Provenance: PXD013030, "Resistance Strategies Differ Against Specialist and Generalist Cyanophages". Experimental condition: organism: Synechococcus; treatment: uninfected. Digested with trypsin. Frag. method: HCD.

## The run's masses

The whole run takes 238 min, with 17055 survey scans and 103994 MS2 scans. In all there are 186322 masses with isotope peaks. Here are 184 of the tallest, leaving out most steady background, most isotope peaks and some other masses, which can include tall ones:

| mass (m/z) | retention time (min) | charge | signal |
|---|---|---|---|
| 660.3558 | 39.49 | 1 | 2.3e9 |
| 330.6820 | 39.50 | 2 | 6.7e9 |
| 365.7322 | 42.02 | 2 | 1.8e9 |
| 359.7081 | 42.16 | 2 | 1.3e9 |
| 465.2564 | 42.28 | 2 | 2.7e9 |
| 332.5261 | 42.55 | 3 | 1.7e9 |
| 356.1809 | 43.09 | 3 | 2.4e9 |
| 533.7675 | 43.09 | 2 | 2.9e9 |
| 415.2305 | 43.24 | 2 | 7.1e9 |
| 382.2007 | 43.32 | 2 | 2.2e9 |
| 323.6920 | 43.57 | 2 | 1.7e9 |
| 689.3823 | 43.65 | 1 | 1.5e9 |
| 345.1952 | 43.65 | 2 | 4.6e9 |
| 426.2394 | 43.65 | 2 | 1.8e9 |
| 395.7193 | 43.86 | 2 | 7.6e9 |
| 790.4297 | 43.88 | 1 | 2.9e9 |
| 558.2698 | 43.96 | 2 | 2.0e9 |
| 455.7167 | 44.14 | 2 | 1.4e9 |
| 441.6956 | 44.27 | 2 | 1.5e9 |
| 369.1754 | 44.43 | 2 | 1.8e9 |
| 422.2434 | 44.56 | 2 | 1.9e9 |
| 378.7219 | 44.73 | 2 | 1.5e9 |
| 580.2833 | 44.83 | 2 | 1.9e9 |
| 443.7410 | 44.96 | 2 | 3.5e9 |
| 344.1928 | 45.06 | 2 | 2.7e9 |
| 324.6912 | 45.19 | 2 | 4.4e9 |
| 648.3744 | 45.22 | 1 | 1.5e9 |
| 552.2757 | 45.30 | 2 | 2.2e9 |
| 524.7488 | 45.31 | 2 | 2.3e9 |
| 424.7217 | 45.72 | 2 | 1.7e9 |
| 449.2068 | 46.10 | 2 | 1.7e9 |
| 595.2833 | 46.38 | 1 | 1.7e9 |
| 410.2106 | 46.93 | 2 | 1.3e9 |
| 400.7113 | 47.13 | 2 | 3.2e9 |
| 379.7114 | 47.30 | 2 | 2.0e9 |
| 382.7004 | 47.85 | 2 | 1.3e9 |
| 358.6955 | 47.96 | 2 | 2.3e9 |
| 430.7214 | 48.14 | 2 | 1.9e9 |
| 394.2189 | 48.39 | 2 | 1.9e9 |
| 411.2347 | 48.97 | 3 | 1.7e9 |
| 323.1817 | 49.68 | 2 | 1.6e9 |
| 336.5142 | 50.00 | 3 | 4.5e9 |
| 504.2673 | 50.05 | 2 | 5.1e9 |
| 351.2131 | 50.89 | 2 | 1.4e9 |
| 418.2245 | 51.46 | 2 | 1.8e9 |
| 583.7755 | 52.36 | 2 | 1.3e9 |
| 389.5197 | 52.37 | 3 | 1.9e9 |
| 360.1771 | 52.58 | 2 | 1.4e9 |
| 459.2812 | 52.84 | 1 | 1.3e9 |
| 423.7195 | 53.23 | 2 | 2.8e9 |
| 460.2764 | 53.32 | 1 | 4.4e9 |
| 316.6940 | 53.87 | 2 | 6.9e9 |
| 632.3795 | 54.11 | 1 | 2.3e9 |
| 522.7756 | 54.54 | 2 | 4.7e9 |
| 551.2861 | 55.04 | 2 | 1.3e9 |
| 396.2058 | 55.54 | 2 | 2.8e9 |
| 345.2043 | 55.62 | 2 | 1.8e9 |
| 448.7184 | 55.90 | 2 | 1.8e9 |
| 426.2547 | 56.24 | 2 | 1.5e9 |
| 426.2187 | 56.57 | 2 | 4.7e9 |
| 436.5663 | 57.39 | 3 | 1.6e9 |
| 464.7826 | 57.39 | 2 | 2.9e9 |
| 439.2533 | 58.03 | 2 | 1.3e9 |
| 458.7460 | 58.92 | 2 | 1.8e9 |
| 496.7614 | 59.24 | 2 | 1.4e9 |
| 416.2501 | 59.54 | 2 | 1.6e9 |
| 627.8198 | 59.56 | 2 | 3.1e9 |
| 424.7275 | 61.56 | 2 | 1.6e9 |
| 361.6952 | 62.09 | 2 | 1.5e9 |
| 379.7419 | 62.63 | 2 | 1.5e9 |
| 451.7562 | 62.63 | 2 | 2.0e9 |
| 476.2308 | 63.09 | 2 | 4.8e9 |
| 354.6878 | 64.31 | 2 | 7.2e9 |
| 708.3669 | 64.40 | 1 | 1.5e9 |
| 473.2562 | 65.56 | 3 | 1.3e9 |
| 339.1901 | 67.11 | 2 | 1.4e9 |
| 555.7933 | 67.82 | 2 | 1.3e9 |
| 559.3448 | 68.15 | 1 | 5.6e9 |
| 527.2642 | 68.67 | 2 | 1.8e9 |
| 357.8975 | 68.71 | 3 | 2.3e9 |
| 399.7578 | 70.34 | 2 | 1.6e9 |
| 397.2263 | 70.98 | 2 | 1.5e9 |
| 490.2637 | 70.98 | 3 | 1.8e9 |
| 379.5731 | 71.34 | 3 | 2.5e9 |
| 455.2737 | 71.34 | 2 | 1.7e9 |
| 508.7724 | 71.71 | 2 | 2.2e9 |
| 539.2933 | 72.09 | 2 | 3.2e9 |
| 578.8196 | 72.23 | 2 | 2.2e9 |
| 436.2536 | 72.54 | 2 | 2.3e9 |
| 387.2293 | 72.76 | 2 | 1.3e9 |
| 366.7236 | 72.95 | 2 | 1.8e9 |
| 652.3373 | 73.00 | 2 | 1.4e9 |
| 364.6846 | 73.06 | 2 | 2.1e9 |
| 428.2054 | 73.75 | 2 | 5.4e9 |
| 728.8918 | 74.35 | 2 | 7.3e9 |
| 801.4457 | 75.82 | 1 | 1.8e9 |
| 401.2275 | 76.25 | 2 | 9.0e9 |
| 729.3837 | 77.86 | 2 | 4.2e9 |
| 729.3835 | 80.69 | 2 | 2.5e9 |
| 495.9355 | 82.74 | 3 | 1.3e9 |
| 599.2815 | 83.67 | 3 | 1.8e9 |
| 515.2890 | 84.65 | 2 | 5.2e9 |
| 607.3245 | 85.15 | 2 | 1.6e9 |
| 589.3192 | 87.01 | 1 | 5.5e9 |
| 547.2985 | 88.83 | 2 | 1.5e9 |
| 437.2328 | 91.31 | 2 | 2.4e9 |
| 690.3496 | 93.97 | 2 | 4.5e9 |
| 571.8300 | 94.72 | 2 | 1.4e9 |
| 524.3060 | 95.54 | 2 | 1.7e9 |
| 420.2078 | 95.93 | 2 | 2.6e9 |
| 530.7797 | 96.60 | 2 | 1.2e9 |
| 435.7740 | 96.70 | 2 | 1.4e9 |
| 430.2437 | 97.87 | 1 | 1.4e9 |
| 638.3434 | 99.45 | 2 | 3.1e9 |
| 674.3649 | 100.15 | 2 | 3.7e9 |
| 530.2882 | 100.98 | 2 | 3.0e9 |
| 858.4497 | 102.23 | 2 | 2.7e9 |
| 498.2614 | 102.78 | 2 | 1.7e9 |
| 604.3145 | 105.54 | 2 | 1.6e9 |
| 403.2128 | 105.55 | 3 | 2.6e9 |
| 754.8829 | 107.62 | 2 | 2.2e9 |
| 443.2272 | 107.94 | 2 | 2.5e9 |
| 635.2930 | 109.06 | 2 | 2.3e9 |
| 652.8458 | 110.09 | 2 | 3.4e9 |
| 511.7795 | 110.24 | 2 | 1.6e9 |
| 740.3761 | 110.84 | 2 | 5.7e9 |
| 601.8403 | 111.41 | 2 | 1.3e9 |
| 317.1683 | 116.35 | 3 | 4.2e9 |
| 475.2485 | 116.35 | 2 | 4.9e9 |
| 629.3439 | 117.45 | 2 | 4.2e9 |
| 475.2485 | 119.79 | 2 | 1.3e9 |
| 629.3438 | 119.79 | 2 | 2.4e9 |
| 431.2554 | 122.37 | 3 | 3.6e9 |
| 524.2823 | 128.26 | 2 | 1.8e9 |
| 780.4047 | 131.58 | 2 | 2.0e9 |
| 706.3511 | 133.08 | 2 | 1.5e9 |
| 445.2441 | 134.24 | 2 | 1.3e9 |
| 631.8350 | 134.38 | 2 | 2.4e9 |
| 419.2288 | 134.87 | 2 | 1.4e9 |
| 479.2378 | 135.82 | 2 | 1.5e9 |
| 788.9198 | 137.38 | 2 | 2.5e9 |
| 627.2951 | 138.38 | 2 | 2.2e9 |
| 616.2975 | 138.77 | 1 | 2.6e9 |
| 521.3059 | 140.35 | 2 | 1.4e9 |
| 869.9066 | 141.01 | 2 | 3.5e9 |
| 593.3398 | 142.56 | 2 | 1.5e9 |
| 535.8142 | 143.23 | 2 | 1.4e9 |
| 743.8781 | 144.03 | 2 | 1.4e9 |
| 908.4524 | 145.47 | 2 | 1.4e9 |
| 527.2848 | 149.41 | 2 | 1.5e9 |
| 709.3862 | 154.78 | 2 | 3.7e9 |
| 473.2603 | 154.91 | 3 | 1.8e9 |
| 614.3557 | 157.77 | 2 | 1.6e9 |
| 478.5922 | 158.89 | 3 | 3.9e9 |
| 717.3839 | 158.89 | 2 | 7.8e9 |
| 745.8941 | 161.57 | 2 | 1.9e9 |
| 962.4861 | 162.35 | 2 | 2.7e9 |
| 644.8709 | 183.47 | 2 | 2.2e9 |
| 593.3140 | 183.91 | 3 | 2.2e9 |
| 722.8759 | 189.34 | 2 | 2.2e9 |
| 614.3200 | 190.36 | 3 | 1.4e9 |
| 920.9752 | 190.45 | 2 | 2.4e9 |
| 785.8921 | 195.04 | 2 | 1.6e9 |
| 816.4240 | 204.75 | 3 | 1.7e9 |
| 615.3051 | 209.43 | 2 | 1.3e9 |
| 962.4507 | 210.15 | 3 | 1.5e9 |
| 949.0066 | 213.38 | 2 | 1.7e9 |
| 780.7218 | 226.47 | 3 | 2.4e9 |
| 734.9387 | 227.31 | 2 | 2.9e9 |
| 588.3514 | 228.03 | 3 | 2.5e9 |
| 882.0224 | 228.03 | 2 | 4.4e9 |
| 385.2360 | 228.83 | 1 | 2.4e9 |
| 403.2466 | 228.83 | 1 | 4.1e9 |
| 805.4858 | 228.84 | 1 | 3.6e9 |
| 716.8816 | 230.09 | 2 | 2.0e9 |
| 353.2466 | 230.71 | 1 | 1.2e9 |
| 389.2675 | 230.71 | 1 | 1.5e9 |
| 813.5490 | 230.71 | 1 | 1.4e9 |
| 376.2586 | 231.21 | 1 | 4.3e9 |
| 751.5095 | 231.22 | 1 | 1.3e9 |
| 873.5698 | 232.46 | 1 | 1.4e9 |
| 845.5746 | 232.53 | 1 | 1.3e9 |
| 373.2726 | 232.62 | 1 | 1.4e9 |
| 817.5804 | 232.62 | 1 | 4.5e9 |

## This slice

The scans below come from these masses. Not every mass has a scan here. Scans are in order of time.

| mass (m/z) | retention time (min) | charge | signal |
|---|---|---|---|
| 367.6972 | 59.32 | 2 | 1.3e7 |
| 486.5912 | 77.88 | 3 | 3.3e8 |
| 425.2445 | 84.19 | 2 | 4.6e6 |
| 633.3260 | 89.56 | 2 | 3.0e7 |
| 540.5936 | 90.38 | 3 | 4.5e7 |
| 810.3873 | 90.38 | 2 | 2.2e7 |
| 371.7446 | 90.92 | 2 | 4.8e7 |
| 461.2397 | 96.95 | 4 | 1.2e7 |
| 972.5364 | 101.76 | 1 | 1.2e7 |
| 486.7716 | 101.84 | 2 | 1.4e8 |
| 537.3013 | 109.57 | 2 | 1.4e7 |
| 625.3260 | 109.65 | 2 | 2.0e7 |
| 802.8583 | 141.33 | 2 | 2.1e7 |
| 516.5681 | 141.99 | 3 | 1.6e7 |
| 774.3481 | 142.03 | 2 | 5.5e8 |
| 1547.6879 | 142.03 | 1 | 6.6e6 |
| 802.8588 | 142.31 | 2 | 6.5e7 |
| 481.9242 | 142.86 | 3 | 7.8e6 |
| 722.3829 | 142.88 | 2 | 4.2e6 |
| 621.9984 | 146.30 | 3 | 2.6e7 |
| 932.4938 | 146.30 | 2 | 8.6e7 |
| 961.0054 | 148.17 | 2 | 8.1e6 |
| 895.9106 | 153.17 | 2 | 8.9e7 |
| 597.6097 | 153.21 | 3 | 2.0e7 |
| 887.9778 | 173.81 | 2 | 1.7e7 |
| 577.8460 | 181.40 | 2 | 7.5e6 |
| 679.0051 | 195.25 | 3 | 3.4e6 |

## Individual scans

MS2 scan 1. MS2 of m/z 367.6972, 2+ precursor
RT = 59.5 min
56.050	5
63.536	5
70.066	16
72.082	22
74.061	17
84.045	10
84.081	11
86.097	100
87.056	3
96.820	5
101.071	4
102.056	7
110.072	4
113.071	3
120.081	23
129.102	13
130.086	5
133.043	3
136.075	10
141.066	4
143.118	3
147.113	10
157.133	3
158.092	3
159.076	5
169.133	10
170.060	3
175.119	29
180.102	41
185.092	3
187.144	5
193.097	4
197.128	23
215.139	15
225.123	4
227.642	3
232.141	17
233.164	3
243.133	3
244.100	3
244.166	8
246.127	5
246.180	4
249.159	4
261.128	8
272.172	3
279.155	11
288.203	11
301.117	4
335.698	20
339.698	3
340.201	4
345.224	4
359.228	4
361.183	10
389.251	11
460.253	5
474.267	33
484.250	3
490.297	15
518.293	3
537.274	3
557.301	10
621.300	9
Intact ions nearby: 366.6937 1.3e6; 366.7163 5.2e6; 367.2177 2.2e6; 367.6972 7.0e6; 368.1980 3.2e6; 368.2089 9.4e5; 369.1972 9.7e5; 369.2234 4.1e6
Fragment ions: no assignments
Peptide: unidentified

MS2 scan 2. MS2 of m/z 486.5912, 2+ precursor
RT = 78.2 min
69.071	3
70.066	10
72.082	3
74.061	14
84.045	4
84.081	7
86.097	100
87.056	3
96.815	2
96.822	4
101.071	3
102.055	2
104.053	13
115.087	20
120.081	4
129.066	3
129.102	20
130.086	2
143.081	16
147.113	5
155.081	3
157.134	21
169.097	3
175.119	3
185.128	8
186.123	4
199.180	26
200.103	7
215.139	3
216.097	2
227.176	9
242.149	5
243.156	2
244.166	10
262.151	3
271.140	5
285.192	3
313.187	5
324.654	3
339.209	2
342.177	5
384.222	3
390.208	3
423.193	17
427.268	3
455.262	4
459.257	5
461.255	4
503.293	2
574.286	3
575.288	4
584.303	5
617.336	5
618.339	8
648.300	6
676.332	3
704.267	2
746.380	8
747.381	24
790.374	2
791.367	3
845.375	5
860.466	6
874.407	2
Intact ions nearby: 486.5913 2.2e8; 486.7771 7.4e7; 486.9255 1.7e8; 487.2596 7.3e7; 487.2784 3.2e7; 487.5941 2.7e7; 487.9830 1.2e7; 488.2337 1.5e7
Fragment ions: no assignments
Peptide: no confident match

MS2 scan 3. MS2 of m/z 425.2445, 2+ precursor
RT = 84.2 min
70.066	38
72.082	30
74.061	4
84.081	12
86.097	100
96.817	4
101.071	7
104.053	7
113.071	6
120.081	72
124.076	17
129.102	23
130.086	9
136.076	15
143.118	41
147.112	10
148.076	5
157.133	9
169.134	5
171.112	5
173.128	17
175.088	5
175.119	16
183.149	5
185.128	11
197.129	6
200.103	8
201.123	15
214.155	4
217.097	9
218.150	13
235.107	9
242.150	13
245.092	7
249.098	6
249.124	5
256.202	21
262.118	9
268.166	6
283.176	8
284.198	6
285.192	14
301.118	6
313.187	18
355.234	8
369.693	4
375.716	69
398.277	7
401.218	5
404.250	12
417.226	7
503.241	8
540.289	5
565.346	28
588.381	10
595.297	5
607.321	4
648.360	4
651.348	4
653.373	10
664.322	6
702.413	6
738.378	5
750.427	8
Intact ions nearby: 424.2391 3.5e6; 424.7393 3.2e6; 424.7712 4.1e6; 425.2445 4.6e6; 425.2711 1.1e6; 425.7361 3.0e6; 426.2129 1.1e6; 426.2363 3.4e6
Fragment ions: {"y1": 147.112, "y2": 218.150, "y4": 404.250, "y7": 702.413, "b2": 262.118, "y1-H2O": 129.102, "y1-NH3": 130.086, "y2-NH3": 201.123, "b2-NH3": 245.092, "immonium V": 72.082, "immonium K-NH3": 84.081, "immonium L/I": 86.097, "immonium F": 120.081}
Peptide: FNAISVAK
Confidence: moderate, 80%
Lower-ranked matches: something unlisted [very weak, 20%]

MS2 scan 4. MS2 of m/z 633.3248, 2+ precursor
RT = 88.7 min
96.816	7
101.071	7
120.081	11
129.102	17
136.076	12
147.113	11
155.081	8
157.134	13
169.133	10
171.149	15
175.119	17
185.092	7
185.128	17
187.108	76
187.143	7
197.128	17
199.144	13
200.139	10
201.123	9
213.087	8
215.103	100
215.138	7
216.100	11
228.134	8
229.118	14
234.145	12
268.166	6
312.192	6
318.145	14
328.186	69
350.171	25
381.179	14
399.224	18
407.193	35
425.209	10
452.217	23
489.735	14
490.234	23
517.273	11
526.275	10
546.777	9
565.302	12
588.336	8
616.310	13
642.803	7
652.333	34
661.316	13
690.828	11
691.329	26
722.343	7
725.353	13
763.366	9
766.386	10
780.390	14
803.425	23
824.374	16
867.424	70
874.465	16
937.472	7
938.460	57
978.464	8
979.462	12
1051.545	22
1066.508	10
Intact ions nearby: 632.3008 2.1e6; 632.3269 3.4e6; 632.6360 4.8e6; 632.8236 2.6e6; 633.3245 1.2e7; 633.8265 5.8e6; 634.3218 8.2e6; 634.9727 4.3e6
Fragment ions: {"y1": 147.113, "y2": 234.145, "y3": 381.179, "y4": 452.217, "y5": 565.302, "y6": 652.333, "y7": 780.390, "y8": 867.424, "y9": 938.460, "y10": 1051.545, "y10++": 526.275, "b2": 215.103, "b3": 328.186, "b4": 399.224, "y1-H2O": 129.102, "y6-CH4SO": 588.336, "y7-NH3": 763.366, "y8-CH4SO": 803.425, "y8-H2O++": 425.209, "y9-CH4SO": 874.465, "y10-H2O++": 517.273, "a2": 187.108, "internal LA-CO": 157.134, "internal LA": 185.128, "internal SL": 201.123, "internal SQ": 216.100, "immonium Q": 101.071}
Peptide: DVLASQSLAM[+15.9949]SK
Confidence: very strong, 99%
Lower-ranked matches: none found

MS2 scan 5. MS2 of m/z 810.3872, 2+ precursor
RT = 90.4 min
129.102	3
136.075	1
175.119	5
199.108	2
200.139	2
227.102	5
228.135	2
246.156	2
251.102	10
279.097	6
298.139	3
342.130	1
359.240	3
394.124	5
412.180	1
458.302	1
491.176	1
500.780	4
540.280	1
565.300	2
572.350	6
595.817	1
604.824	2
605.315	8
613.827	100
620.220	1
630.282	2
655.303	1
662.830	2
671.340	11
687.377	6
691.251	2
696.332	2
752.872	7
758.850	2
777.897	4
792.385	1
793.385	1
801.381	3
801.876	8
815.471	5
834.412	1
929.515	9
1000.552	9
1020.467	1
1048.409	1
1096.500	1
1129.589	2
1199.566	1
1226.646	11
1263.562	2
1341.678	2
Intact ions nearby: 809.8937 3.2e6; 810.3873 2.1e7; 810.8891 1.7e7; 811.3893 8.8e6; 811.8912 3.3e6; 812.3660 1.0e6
Fragment ions: {"y1": 175.119, "y2": 246.156, "y3": 359.240, "y5": 572.350, "y6": 687.377, "y7": 815.471, "y8": 929.515, "y9": 1000.552, "y9++": 500.780, "y10": 1129.589, "y10++": 565.300, "y11": 1226.646, "y11++": 613.827, "y12": 1341.678, "y12++": 671.340, "y13++": 752.872, "b2": 279.097, "b3": 394.124, "b4": 491.176, "b5": 620.220, "b6": 691.251, "y11-H2O++": 604.824, "y11-NH3++": 605.315, "y12-NH3++": 662.830, "a2": 251.102, "precursor-H2O++": 801.381, "precursor-NH3++": 801.876, "internal PE-CO": 199.108, "internal PE": 227.102, "internal PEA": 298.139, "internal DPE": 342.130, "internal PEAN": 412.180, "internal PEANK": 540.280, "internal PEANKD": 655.303, "immonium Y": 136.075}
Peptide: DYDPEANKDNVLAR
Confidence: very strong, 99%
Lower-ranked matches: none found

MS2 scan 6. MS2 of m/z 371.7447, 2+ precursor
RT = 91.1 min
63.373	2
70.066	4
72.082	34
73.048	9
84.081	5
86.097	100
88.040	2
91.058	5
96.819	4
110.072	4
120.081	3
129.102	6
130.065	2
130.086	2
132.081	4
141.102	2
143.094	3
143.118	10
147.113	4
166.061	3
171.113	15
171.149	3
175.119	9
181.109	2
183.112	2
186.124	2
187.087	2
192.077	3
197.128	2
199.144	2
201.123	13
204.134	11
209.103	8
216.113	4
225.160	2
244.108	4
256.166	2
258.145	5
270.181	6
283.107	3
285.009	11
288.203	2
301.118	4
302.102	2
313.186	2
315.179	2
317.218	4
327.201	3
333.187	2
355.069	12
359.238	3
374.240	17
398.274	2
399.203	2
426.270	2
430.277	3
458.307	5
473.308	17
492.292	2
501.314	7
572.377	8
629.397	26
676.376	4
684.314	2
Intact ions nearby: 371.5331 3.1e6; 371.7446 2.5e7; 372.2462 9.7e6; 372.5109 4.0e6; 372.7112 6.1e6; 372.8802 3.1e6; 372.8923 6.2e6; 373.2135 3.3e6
Fragment ions: {"y1": 147.113, "y2": 204.134, "y3": 317.218, "y4": 374.240, "y5": 473.308, "y6": 572.377, "y7": 629.397, "b2": 171.113, "b3": 270.181, "b5": 426.270, "y1-H2O": 129.102, "y1-NH3": 130.086, "y2-H2O": 186.124, "a2": 143.118, "a5": 398.274, "internal VV-CO": 171.149, "internal VV": 199.144, "internal GVV": 256.166, "internal GVVG": 313.186, "internal VGLG": 327.201, "immonium V": 72.082, "immonium K-NH3": 84.081, "immonium L/I": 86.097}
Peptide: LGVVGLGK
Confidence: very strong, 99%
Lower-ranked matches: none found

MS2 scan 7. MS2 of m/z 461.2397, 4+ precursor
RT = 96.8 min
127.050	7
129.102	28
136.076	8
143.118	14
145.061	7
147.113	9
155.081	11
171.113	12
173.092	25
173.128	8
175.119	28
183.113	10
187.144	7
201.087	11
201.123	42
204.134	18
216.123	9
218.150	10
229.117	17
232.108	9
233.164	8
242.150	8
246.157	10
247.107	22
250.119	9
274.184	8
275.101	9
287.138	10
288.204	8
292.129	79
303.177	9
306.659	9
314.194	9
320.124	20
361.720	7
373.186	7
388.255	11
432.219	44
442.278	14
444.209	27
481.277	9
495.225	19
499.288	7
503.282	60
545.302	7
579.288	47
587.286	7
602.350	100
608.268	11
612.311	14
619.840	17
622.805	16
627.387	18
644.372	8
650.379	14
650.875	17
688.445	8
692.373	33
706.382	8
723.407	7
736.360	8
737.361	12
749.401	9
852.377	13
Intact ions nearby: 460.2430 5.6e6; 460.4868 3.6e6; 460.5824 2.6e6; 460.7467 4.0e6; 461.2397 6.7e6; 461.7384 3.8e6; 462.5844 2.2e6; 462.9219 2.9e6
Fragment ions: {"y1": 175.119, "y2": 303.177, "y3": 432.219, "y4": 579.288, "y6": 737.361, "y7": 852.377, "y8++": 495.225, "y10++": 587.286, "y11++": 622.805, "b5": 499.288, "b5-H2O": 481.277, "b8-NH3": 723.407, "internal VAA": 242.150}
Peptide: KTPATVAAIHDSAFEQR
Confidence: strong, 90%
Lower-ranked matches: none found

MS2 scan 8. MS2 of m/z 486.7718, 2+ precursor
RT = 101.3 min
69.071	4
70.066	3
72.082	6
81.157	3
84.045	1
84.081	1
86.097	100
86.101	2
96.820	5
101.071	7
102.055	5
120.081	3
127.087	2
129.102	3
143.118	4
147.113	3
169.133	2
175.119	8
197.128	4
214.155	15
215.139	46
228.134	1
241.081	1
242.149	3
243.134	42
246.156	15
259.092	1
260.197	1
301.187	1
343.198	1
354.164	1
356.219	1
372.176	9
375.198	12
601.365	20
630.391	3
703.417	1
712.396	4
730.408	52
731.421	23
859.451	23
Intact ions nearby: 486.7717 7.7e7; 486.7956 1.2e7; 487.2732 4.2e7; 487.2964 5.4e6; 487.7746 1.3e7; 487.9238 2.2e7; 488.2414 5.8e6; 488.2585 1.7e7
Fragment ions: {"y1": 175.119, "y2": 246.156, "y3": 375.198, "y5": 601.365, "y5++": 301.187, "y6": 730.408, "y7": 859.451, "b2": 243.134, "b3": 372.176, "y6-H2O": 712.396, "b3-H2O": 354.164, "a2": 215.139, "internal EE-H2O": 241.081, "internal EE": 259.092, "internal ELL": 356.219, "immonium E-H2O": 84.045, "immonium L/I": 86.097, "immonium E": 102.055}
Peptide: IEELLEAR
Confidence: very strong, 99%
Lower-ranked matches: none found

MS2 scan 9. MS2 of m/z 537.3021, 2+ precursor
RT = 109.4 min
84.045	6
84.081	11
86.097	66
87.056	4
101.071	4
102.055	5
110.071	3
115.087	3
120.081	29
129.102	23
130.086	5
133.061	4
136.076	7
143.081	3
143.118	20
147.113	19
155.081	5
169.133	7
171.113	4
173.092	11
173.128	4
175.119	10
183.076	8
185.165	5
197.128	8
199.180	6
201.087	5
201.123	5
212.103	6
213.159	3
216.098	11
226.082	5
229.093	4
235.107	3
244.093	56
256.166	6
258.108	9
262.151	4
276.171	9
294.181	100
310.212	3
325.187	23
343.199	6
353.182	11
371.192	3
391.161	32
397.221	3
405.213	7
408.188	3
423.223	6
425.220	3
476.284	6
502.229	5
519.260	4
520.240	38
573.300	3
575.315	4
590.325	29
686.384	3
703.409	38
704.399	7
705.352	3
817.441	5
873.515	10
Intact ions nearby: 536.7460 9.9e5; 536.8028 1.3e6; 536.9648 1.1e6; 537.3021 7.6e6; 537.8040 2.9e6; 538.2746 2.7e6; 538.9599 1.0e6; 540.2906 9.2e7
Fragment ions: {"y1": 175.119, "y2": 262.151, "y4": 476.284, "y5": 590.325, "y6": 703.409, "y8": 873.515, "b2": 201.087, "b3": 258.108, "b4": 371.192, "y5-NH3": 573.300, "y6-NH3": 686.384, "y6-H2O++": 343.199, "b2-H2O": 183.076, "b4-H2O": 353.182, "a1": 102.055, "a2": 173.092, "immonium E-H2O": 84.045, "immonium L/I": 86.097, "immonium N": 87.056}
Peptide: EAGIINTLSR
Confidence: very strong, 99%
Lower-ranked matches: none found

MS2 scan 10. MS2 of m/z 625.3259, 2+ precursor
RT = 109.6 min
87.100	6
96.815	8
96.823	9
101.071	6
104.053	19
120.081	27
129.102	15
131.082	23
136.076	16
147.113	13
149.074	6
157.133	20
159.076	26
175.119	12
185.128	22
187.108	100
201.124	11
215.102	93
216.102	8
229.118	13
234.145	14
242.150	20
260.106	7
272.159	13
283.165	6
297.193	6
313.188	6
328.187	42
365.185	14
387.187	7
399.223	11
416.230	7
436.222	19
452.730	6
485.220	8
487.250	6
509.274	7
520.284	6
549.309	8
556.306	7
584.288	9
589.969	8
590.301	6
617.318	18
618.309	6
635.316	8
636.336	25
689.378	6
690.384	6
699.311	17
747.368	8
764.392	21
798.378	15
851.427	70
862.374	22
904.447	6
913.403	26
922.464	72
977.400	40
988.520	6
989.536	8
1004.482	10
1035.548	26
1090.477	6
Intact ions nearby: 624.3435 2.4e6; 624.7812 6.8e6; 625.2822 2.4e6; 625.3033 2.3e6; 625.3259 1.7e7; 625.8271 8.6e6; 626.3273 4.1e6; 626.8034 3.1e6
Compared with scan 4, this peptide measures about 16.00 Da lighter. The peaks in common include that scan's b2, b3, b4, y1 and y2. Shifted by that mass: scan 4's y3 to 365.185, y4 to 436.222, y5 to 549.309, y6 to 636.336, y7 to 764.392.
Fragment ions: {"y1": 147.113, "y2": 234.145, "y3": 365.185, "y4": 436.222, "y5": 549.309, "y6": 636.336, "y7": 764.392, "y8": 851.427, "y9": 922.464, "y10": 1035.548, "b2": 215.102, "b3": 328.187, "b4": 399.223, "y1-H2O": 129.102, "y7-NH3": 747.368, "y9-H2O": 904.447, "y9-H2O++": 452.730, "y10-H2O++": 509.274, "a2": 187.108, "internal LA-CO": 157.133, "internal LA": 185.128, "internal SL": 201.124, "immonium Q": 101.071, "immonium M": 104.053}
Peptide: DVLASQSLAMSK
Confidence: very strong, 99%
Lower-ranked matches: none found
Another precursor seems to contribute: SAIDYDVM[+15.9949]YR, 2+, precursor 624.78. Ions: b2 159.076, y1 175.119, b3 272.159, b4 387.187, y3 485.220, y4 584.288, y5 699.311, y6 862.374, y7 977.400

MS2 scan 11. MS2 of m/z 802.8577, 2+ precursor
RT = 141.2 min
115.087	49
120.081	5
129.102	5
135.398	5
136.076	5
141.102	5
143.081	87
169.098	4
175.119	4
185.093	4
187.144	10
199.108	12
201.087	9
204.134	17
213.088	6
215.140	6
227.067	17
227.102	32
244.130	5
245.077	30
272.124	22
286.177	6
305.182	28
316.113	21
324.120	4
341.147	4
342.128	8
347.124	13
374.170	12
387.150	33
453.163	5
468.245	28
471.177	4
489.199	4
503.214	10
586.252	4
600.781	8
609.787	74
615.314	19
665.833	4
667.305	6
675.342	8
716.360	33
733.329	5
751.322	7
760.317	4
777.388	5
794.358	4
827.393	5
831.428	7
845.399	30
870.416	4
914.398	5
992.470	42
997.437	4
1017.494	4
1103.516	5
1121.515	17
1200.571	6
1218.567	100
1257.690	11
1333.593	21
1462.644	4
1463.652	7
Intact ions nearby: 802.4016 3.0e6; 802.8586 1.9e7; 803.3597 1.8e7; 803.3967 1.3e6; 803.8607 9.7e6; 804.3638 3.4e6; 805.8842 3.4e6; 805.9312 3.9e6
Fragment ions: no assignments
Peptide: no reliable match

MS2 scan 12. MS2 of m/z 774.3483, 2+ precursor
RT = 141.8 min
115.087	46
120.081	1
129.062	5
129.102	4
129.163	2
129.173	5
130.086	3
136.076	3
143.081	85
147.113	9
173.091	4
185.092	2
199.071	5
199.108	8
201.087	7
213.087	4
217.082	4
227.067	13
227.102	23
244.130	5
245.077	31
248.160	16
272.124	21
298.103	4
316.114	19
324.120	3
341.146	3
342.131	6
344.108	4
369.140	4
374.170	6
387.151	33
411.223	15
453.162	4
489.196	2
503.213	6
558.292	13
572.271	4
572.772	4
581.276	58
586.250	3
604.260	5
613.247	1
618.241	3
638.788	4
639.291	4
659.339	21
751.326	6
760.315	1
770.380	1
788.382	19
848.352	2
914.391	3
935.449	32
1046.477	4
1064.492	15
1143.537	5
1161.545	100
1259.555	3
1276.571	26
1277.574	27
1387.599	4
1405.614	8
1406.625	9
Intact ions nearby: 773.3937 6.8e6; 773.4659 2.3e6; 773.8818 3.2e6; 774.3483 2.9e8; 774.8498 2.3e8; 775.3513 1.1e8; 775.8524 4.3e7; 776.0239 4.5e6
Fragment ions: {"y1": 147.113, "y2": 248.160, "y3": 411.223, "y4": 558.292, "y5": 659.339, "y6": 788.382, "y7": 935.449, "y8": 1064.492, "y9": 1161.545, "y9++": 581.276, "y10": 1276.571, "y10++": 638.788, "y11": 1405.614, "b2": 143.081, "b3": 272.124, "b4": 387.151, "b6": 613.247, "b7": 760.315, "y1-H2O": 129.102, "y1-NH3": 130.086, "y8-H2O": 1046.477, "y9-H2O": 1143.537, "y9-H2O++": 572.271, "y10-NH3": 1259.555, "y11-H2O": 1387.599, "b4-H2O": 369.140, "a2": 115.087, "a3": 244.130, "internal AE-CO": 173.091, "internal DP-CO": 185.092, "internal PE-CO": 199.108, "internal AE": 201.087, "internal DP": 213.087, "internal ED-CO": 217.082, "internal ED-H2O": 227.067, "internal PE": 227.102, "internal ED": 245.077, "internal AED-H2O": 298.103, "internal AED": 316.114, "internal EDP-H2O": 324.120, "internal EDP": 342.131, "internal PEF": 374.170, "internal DPEF": 489.196, "internal PEFE": 503.213, "internal PEFET": 604.260, "internal PEFETF": 751.326, "immonium F": 120.081, "immonium Y": 136.076, "y9-H2O++ M+1": 572.772, "y10++ M+1": 639.291, "y10 M+1": 1277.574, "y11 M+1": 1406.625}
Peptide: AAEDPEFETFYTK
Confidence: very strong, 99%
Lower-ranked matches: none found

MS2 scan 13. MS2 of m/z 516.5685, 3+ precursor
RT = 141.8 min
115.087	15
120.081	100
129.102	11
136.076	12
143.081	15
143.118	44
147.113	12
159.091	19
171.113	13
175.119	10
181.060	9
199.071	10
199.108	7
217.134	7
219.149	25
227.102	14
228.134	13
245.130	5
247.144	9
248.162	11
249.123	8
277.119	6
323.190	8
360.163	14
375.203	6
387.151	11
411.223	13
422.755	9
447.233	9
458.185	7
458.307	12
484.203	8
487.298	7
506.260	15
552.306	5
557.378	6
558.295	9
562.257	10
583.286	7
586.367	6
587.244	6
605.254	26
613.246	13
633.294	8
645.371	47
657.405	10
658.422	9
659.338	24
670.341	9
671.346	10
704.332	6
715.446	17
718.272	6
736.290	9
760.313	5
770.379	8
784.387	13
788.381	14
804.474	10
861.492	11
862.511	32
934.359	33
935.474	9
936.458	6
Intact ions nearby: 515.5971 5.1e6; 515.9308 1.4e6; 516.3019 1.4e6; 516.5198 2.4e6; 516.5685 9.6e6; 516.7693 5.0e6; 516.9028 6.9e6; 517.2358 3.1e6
Same neutral mass as scan 12, in a different charge state and at about the same time. The peaks in common include that scan's b6, b7, y1, y2, y3, y4, y5 and y6.
Fragment ions: {"y1": 147.113, "y2": 248.162, "y3": 411.223, "y4": 558.295, "y5": 659.338, "y6": 788.381, "b2": 143.081, "b4": 387.151, "b5": 484.203, "b6": 613.246, "b7": 760.313, "y1-H2O": 129.102, "a2": 115.087, "immonium F": 120.081, "immonium Y": 136.076}
Peptide: AAEDPEFETFYTK
Confidence: very strong, 99%
Lower-ranked matches: none found

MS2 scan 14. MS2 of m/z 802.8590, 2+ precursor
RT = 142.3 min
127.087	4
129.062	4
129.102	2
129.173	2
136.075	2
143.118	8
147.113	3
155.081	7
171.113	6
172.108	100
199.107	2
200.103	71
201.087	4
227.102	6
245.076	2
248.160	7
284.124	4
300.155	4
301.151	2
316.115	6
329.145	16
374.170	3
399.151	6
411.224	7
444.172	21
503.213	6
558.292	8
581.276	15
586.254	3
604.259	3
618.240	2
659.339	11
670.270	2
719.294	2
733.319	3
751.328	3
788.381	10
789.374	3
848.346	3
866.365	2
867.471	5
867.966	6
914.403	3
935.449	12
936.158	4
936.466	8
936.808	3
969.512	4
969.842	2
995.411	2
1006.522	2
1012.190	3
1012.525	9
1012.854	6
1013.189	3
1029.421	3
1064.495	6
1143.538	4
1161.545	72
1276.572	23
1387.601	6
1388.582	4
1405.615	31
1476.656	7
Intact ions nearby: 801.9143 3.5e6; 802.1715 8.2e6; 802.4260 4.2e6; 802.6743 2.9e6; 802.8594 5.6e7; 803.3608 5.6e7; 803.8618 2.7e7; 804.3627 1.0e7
Against scan 13, the neutral mass is about 57.02 Da heavier. Shared peaks include that scan's y1, y2, y3, y4, y5 and y6. Moved by the same mass: that scan's b2 to 200.103, b4 to 444.172, b6 to 670.270.
Fragment ions: {"y1": 147.113, "y2": 248.160, "y3": 411.224, "y4": 558.292, "y5": 659.339, "y6": 788.381, "y7": 935.449, "y8": 1064.495, "y9": 1161.545, "y9++": 581.276, "y10": 1276.572, "y11": 1405.615, "y12": 1476.656, "b2": 200.103, "b3": 329.145, "b4": 444.172, "b6": 670.270, "y1-H2O": 129.102, "y9-H2O": 1143.538, "y11-H2O": 1387.601, "y11-NH3": 1388.582, "b9-H2O": 1029.421, "a2": 172.108, "a3": 301.151, "internal PE-CO": 199.107, "internal AE": 201.087, "internal PE": 227.102, "internal ED": 245.076, "internal AED": 316.115, "internal PEF": 374.170, "internal PEFE": 503.213, "internal PEFET": 604.259, "internal PEFETF": 751.328, "immonium Y": 136.075}
Peptide: [+57.0215]-AAEDPEFETFYTK
Confidence: strong, 85%
Lower-ranked matches: something unlisted [very weak, 15%]

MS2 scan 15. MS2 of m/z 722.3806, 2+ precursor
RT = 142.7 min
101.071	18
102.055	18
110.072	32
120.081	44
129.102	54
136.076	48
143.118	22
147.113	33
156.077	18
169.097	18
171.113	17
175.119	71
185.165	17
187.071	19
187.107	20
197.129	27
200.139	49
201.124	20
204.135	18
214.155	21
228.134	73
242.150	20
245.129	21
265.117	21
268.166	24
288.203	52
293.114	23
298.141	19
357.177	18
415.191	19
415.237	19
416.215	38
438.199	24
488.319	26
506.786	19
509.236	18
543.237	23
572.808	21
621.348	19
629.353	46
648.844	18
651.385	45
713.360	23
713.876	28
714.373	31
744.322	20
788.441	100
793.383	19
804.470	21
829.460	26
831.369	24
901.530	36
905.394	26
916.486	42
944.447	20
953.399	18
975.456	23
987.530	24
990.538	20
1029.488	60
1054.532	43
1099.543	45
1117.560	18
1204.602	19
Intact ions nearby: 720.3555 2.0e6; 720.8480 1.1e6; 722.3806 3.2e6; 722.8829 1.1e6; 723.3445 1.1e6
Fragment ions: {"y1": 175.119, "y2": 288.203, "y4": 488.319, "y5": 651.385, "y6": 788.441, "y7": 901.530, "y9++": 572.808, "y10++": 629.353, "b2": 187.071, "b5": 543.237, "b7": 793.383, "y8-NH3++": 506.786, "precursor-NH3++": 713.876, "internal LDQ": 357.177, "immonium Q": 101.071, "immonium H": 110.072, "immonium Y": 136.076, "precursor-NH3++ M+1": 714.373}
Peptide: ADLDQIHYSLIR
Confidence: very strong, 99%
Lower-ranked matches: none found

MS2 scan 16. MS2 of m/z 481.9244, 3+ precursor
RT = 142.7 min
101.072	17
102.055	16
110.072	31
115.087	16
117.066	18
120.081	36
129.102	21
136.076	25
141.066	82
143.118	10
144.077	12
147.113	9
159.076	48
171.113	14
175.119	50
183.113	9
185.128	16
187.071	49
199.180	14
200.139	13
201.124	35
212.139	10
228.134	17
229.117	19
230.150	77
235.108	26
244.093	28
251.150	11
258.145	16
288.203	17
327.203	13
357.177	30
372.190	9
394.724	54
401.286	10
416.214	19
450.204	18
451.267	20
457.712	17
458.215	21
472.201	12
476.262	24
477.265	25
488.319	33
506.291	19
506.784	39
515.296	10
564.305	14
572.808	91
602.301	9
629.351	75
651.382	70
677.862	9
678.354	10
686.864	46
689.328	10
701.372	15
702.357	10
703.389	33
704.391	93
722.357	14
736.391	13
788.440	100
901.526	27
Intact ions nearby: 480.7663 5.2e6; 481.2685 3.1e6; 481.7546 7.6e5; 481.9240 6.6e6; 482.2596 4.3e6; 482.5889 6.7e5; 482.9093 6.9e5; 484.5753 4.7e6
The same neutral mass as scan 15, in a different charge state and at about the same time. The peaks in common include scan 15's y1, y2, y4, y5, y6, y7, y9++ and y10++.
Fragment ions: {"y1": 175.119, "y2": 288.203, "y3": 401.286, "y4": 488.319, "y5": 651.382, "y6": 788.440, "y6++": 394.724, "y7": 901.526, "y7++": 451.267, "y8++": 515.296, "y9++": 572.808, "y10++": 629.351, "y11++": 686.864, "b2": 187.071, "y8-H2O++": 506.291, "y8-NH3++": 506.784, "y11-H2O++": 677.862, "y11-NH3++": 678.354, "a2": 159.076, "internal SL-H2O": 183.113, "internal SL": 201.124, "internal DL": 229.117, "internal DQ": 244.093, "internal IH": 251.150, "internal LDQ": 357.177, "internal DLDQ": 472.201, "immonium Q": 101.072, "immonium H": 110.072, "immonium Y": 136.076}
Peptide: ADLDQIHYSLIR
Confidence: very strong, 99%
Lower-ranked matches: none found

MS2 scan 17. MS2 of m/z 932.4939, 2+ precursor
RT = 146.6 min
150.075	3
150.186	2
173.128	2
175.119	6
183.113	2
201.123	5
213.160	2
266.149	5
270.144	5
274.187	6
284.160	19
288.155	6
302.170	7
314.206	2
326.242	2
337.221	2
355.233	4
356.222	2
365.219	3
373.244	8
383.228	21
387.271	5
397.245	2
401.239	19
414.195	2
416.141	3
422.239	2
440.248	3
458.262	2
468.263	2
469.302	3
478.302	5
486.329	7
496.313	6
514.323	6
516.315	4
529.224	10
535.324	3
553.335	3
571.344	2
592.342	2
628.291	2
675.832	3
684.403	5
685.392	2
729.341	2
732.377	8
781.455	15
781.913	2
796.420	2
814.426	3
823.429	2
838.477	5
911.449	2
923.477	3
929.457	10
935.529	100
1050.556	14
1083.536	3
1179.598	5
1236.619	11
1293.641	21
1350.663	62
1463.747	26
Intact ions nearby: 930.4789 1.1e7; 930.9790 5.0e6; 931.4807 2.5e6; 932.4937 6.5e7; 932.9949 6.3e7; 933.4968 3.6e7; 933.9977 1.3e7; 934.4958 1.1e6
Fragment ions: {"y1": 175.119, "y2": 274.187, "y3": 387.271, "y4": 516.315, "y6": 684.403, "y7": 781.455, "y8": 838.477, "y9": 935.529, "y9++": 468.263, "y10": 1050.556, "y11": 1179.598, "y12": 1236.619, "y13": 1293.641, "y14": 1350.663, "y14++": 675.832, "y15": 1463.747, "y15++": 732.377, "y16++": 781.913, "b2": 201.123, "b3": 302.170, "b4": 401.239, "b5": 514.323, "b6": 571.344, "b8": 685.392, "b9": 814.426, "b10": 929.457, "b12": 1083.536, "y17-H2O++": 823.429, "b2-H2O": 183.113, "b3-H2O": 284.160, "b4-H2O": 383.228, "b5-H2O": 496.313, "b6-H2O": 553.335, "b9-H2O": 796.420, "b10-H2O": 911.449, "a2": 173.128, "a4": 373.244, "a5": 486.329, "internal VL": 213.160, "internal PPA": 266.149, "internal STV-H2O": 270.144, "internal STV": 288.155, "internal TVL": 314.206}
Peptide: LSTVLGGGEDPGPPAEIVR
Confidence: very strong, 99%
Lower-ranked matches: none found

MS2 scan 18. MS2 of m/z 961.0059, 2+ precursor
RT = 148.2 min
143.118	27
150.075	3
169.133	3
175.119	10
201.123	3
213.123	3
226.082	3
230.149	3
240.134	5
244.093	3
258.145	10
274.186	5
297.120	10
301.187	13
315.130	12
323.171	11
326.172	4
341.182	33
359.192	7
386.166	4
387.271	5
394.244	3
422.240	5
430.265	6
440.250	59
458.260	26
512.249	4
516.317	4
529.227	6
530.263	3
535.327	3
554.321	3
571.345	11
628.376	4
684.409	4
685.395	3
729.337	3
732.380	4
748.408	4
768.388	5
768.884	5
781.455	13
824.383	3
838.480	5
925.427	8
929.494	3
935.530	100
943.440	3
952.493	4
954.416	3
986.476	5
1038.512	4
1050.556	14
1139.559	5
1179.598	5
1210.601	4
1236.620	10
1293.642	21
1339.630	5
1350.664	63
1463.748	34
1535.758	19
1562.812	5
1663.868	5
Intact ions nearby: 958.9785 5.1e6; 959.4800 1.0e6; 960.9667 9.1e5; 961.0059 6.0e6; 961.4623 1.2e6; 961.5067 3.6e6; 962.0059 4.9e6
Against scan 17, the neutral mass is about 57.02 Da heavier. The peaks in common include scan 17's y9, y10, y11, y12, y13, y14, y15 and y15++. Shifted by that mass: scan 17's b2 to 258.145, b3 to 359.192, b4 to 458.260, b5 to 571.345, b10 to 986.476.
Fragment ions: {"y1": 175.119, "y2": 274.186, "y3": 387.271, "y4": 516.317, "y6": 684.409, "y7": 781.455, "y8": 838.480, "y9": 935.530, "y10": 1050.556, "y11": 1179.598, "y12": 1236.620, "y13": 1293.642, "y14": 1350.664, "y15": 1463.748, "y15++": 732.380, "y16": 1562.812, "y17": 1663.868, "b2": 258.145, "b3": 359.192, "b4": 458.260, "b5": 571.345, "b10": 986.476, "b2-H2O": 240.134, "b3-H2O": 341.182, "b4-H2O": 440.250, "a1": 143.118, "a2": 230.149, "a4": 430.265, "precursor-NH3++": 952.493, "internal TV": 201.123, "internal GGE-H2O": 226.082, "internal GGE": 244.093, "internal GPPA": 323.171}
Peptide: [+57.0215]-LSTVLGGGEDPGPPAEIVR
Confidence: moderate, 65%
Lower-ranked matches: something unlisted [very weak, 35%]

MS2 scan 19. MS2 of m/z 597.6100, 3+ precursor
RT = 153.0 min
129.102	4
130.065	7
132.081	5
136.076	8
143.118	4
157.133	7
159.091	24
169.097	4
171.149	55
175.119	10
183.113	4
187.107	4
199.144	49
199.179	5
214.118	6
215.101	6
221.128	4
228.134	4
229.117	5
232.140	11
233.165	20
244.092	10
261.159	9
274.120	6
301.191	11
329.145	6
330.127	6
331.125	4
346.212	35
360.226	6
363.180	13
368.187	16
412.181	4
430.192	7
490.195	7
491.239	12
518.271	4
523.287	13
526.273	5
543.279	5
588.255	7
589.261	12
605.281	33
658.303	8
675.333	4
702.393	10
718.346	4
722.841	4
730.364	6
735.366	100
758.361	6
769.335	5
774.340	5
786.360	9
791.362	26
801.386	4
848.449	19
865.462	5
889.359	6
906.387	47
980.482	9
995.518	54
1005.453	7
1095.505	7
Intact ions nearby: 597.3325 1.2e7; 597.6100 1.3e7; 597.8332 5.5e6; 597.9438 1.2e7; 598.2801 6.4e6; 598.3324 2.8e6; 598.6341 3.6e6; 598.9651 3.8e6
Fragment ions: {"y1": 175.119, "y2": 232.140, "y3": 363.180, "y4": 491.239, "y5": 605.281, "y6": 791.362, "y7": 906.387, "y8": 1005.453, "b2": 214.118, "b3": 329.145, "b4": 430.192, "b5": 543.279, "b6": 658.303, "b7": 786.360, "y5-NH3": 588.255, "y6-NH3": 774.340, "y7-NH3": 889.359, "y12-H2O++": 722.841, "b4-H2O": 412.181, "b7-NH3": 769.335, "internal NDT": 331.125, "immonium W": 159.091}
Peptide: VNDTLDQVDWNQMGR
Confidence: very strong, 99%
Lower-ranked matches: none found
Another precursor seems to contribute: VVFLPDYNVK, 2+, precursor 597.33. Ions: b2 199.144, b3 346.212, y3 360.226, y4 523.287, y6 735.366, y7 848.449, y8 995.518

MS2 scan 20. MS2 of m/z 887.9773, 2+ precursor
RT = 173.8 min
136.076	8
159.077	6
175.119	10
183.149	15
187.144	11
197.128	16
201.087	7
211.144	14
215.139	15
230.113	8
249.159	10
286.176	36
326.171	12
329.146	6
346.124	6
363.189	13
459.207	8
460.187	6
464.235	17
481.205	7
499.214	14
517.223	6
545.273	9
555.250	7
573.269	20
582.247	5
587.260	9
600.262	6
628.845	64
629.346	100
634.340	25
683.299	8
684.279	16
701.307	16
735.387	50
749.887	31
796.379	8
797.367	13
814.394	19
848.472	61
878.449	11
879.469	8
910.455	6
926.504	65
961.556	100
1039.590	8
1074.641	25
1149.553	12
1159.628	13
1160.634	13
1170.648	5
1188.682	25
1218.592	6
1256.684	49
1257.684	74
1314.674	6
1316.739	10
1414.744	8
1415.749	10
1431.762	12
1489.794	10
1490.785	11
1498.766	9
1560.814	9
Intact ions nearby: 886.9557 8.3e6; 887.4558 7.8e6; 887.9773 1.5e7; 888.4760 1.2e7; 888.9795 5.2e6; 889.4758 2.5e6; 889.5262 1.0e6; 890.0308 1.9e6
Fragment ions: {"y3": 363.189, "y4": 464.235, "y6": 634.340, "y7": 735.387, "y8": 848.472, "y9": 961.556, "y10": 1074.641, "y11": 1188.682, "y12": 1316.739, "y13": 1431.762, "y14": 1560.814, "b2": 215.139, "b4": 459.207, "b5": 587.260, "b6": 701.307, "b7": 814.394, "y13-NH3": 1414.744, "b2-H2O": 197.128, "b3-H2O": 326.171, "b6-H2O": 683.299, "b6-NH3": 684.279, "b7-H2O": 796.379, "b7-NH3": 797.367, "b8-NH3": 910.455, "a2": 187.144, "precursor-NH3++": 879.469, "internal TED": 346.124, "y13-NH3 M+1": 1415.749}
Peptide: LTEDQNIIITGLTSEK
Confidence: very strong, 99%
Lower-ranked matches: none found
Another precursor seems to contribute: SAAEGTPPGELSSLLTSR, 2+, precursor 886.96. Ions: b2 159.077, y1 175.119, b3 230.113, b6 517.223, y11 1159.628, y12 1256.684

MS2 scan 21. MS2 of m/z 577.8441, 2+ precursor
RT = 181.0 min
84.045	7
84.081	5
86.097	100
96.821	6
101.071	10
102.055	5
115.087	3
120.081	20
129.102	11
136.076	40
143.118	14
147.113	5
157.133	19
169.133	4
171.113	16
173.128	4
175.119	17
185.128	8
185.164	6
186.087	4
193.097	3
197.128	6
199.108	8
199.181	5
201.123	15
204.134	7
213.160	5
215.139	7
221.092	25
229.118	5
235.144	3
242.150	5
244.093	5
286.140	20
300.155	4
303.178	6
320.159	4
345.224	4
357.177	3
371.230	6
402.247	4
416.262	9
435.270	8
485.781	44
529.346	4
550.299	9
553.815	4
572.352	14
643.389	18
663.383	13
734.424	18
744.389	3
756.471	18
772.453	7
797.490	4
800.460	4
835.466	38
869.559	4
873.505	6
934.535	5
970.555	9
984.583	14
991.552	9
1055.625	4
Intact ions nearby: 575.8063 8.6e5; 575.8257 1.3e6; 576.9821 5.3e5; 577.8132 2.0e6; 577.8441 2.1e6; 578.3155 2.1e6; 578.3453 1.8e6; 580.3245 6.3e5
Fragment ions: {"y1": 175.119, "y3": 345.224, "y4": 416.262, "y5": 529.346, "y6": 643.389, "y7": 756.471, "y8": 869.559, "y9": 984.583, "y10": 1055.625, "b2": 171.113, "b3": 286.140, "a2": 143.118, "internal IAG": 242.150, "internal ADI": 300.155, "immonium L/I": 86.097}
Peptide: VADILNIAGIR
Confidence: strong, 90%
Lower-ranked matches: none found

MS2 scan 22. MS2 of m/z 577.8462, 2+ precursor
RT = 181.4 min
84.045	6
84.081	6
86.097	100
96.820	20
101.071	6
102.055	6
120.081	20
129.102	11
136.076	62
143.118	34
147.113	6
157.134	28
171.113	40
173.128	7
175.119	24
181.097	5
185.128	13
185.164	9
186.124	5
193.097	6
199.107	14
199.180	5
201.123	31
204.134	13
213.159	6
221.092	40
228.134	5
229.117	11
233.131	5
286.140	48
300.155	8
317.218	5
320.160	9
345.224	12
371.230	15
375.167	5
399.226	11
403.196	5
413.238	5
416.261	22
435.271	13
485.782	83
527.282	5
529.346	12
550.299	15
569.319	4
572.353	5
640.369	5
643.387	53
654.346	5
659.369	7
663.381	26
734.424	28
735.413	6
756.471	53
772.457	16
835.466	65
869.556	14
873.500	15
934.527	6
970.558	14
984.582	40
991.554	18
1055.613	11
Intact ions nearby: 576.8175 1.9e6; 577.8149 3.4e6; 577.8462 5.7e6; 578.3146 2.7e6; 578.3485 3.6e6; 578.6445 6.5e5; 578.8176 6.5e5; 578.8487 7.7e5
Same precursor as scan 21 and at about the same time. Recurring here: that scan's y3, y4, y5, y6, y7, y8, y9 and y10.
Fragment ions: {"y1": 175.119, "y3": 345.224, "y4": 416.261, "y5": 529.346, "y6": 643.387, "y7": 756.471, "y8": 869.556, "y9": 984.582, "y10": 1055.613, "b2": 171.113, "b3": 286.140, "b4": 399.226, "a2": 143.118, "a4": 371.230, "internal ADI": 300.155, "internal ADIL": 413.238, "immonium L/I": 86.097}
Peptide: VADILNIAGIR
Confidence: very strong, 99%
Lower-ranked matches: none found

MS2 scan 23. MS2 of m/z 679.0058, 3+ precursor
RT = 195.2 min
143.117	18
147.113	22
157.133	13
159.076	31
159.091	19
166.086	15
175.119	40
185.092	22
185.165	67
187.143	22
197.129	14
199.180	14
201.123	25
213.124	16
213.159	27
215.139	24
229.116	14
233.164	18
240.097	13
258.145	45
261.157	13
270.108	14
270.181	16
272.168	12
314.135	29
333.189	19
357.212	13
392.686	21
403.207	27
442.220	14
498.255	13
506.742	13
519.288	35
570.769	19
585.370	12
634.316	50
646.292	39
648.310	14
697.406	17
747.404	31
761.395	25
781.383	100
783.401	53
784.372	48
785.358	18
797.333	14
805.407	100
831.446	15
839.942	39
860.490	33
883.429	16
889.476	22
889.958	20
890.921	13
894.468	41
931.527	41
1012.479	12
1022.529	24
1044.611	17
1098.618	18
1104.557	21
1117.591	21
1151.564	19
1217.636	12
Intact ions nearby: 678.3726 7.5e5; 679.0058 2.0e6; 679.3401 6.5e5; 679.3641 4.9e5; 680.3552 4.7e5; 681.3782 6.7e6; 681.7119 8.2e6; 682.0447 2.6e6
Fragment ions: {"y1": 175.119, "y3": 333.189, "y5": 519.288, "y6": 634.316, "y7": 781.383, "y8": 894.468, "y9": 1022.529, "y10": 1151.564, "b8": 784.372, "b8++": 392.686, "b9": 883.429, "b9++": 442.220, "b10": 1012.479, "b10++": 506.742, "b11++": 570.769, "internal SVA": 258.145, "internal PGD": 270.108}
Peptide: M[+15.9949]KPGDPAAVEQLFDSVASR with an M+1 precursor
Confidence: weak, 55%
Lower-ranked matches: MKP[+15.9949]GDPAAVEQLFDSVASR with an M+1 precursor [weak, 40%]
Same sequence; the site is what is uncertain.

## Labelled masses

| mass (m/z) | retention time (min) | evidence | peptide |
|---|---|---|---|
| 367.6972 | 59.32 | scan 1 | not assigned |
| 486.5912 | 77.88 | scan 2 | not assigned |
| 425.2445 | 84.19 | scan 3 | FNAISVAK (uncertain) |
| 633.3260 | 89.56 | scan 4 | DVLASQSLAM[+15.9949]SK |
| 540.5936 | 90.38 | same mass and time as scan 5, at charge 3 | DYDPEANKDNVLAR |
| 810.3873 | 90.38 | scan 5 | DYDPEANKDNVLAR |
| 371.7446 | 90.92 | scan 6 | LGVVGLGK |
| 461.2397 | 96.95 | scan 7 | KTPATVAAIHDSAFEQR |
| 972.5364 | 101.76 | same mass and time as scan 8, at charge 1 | IEELLEAR |
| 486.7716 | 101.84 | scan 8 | IEELLEAR |
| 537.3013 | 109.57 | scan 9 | EAGIINTLSR |
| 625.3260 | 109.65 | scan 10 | DVLASQSLAMSK |
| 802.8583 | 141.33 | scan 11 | not assigned |
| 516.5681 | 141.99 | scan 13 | AAEDPEFETFYTK |
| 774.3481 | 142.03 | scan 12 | AAEDPEFETFYTK |
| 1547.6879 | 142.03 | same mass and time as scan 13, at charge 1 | AAEDPEFETFYTK |
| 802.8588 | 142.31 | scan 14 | [+57.0215]-AAEDPEFETFYTK |
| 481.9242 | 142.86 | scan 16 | ADLDQIHYSLIR |
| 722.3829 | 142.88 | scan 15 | ADLDQIHYSLIR |
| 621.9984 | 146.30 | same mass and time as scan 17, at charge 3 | LSTVLGGGEDPGPPAEIVR |
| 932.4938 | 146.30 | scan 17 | LSTVLGGGEDPGPPAEIVR |
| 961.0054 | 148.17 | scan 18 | [+57.0215]-LSTVLGGGEDPGPPAEIVR (uncertain) |
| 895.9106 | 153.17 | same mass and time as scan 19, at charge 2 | VNDTLDQVDWNQMGR |
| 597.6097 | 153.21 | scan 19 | VNDTLDQVDWNQMGR |
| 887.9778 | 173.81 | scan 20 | LTEDQNIIITGLTSEK |
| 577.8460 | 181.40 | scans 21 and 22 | VADILNIAGIR |
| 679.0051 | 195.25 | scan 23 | M[+15.9949]KPGDPAAVEQLFDSVASR with an M+1 precursor (site uncertain) |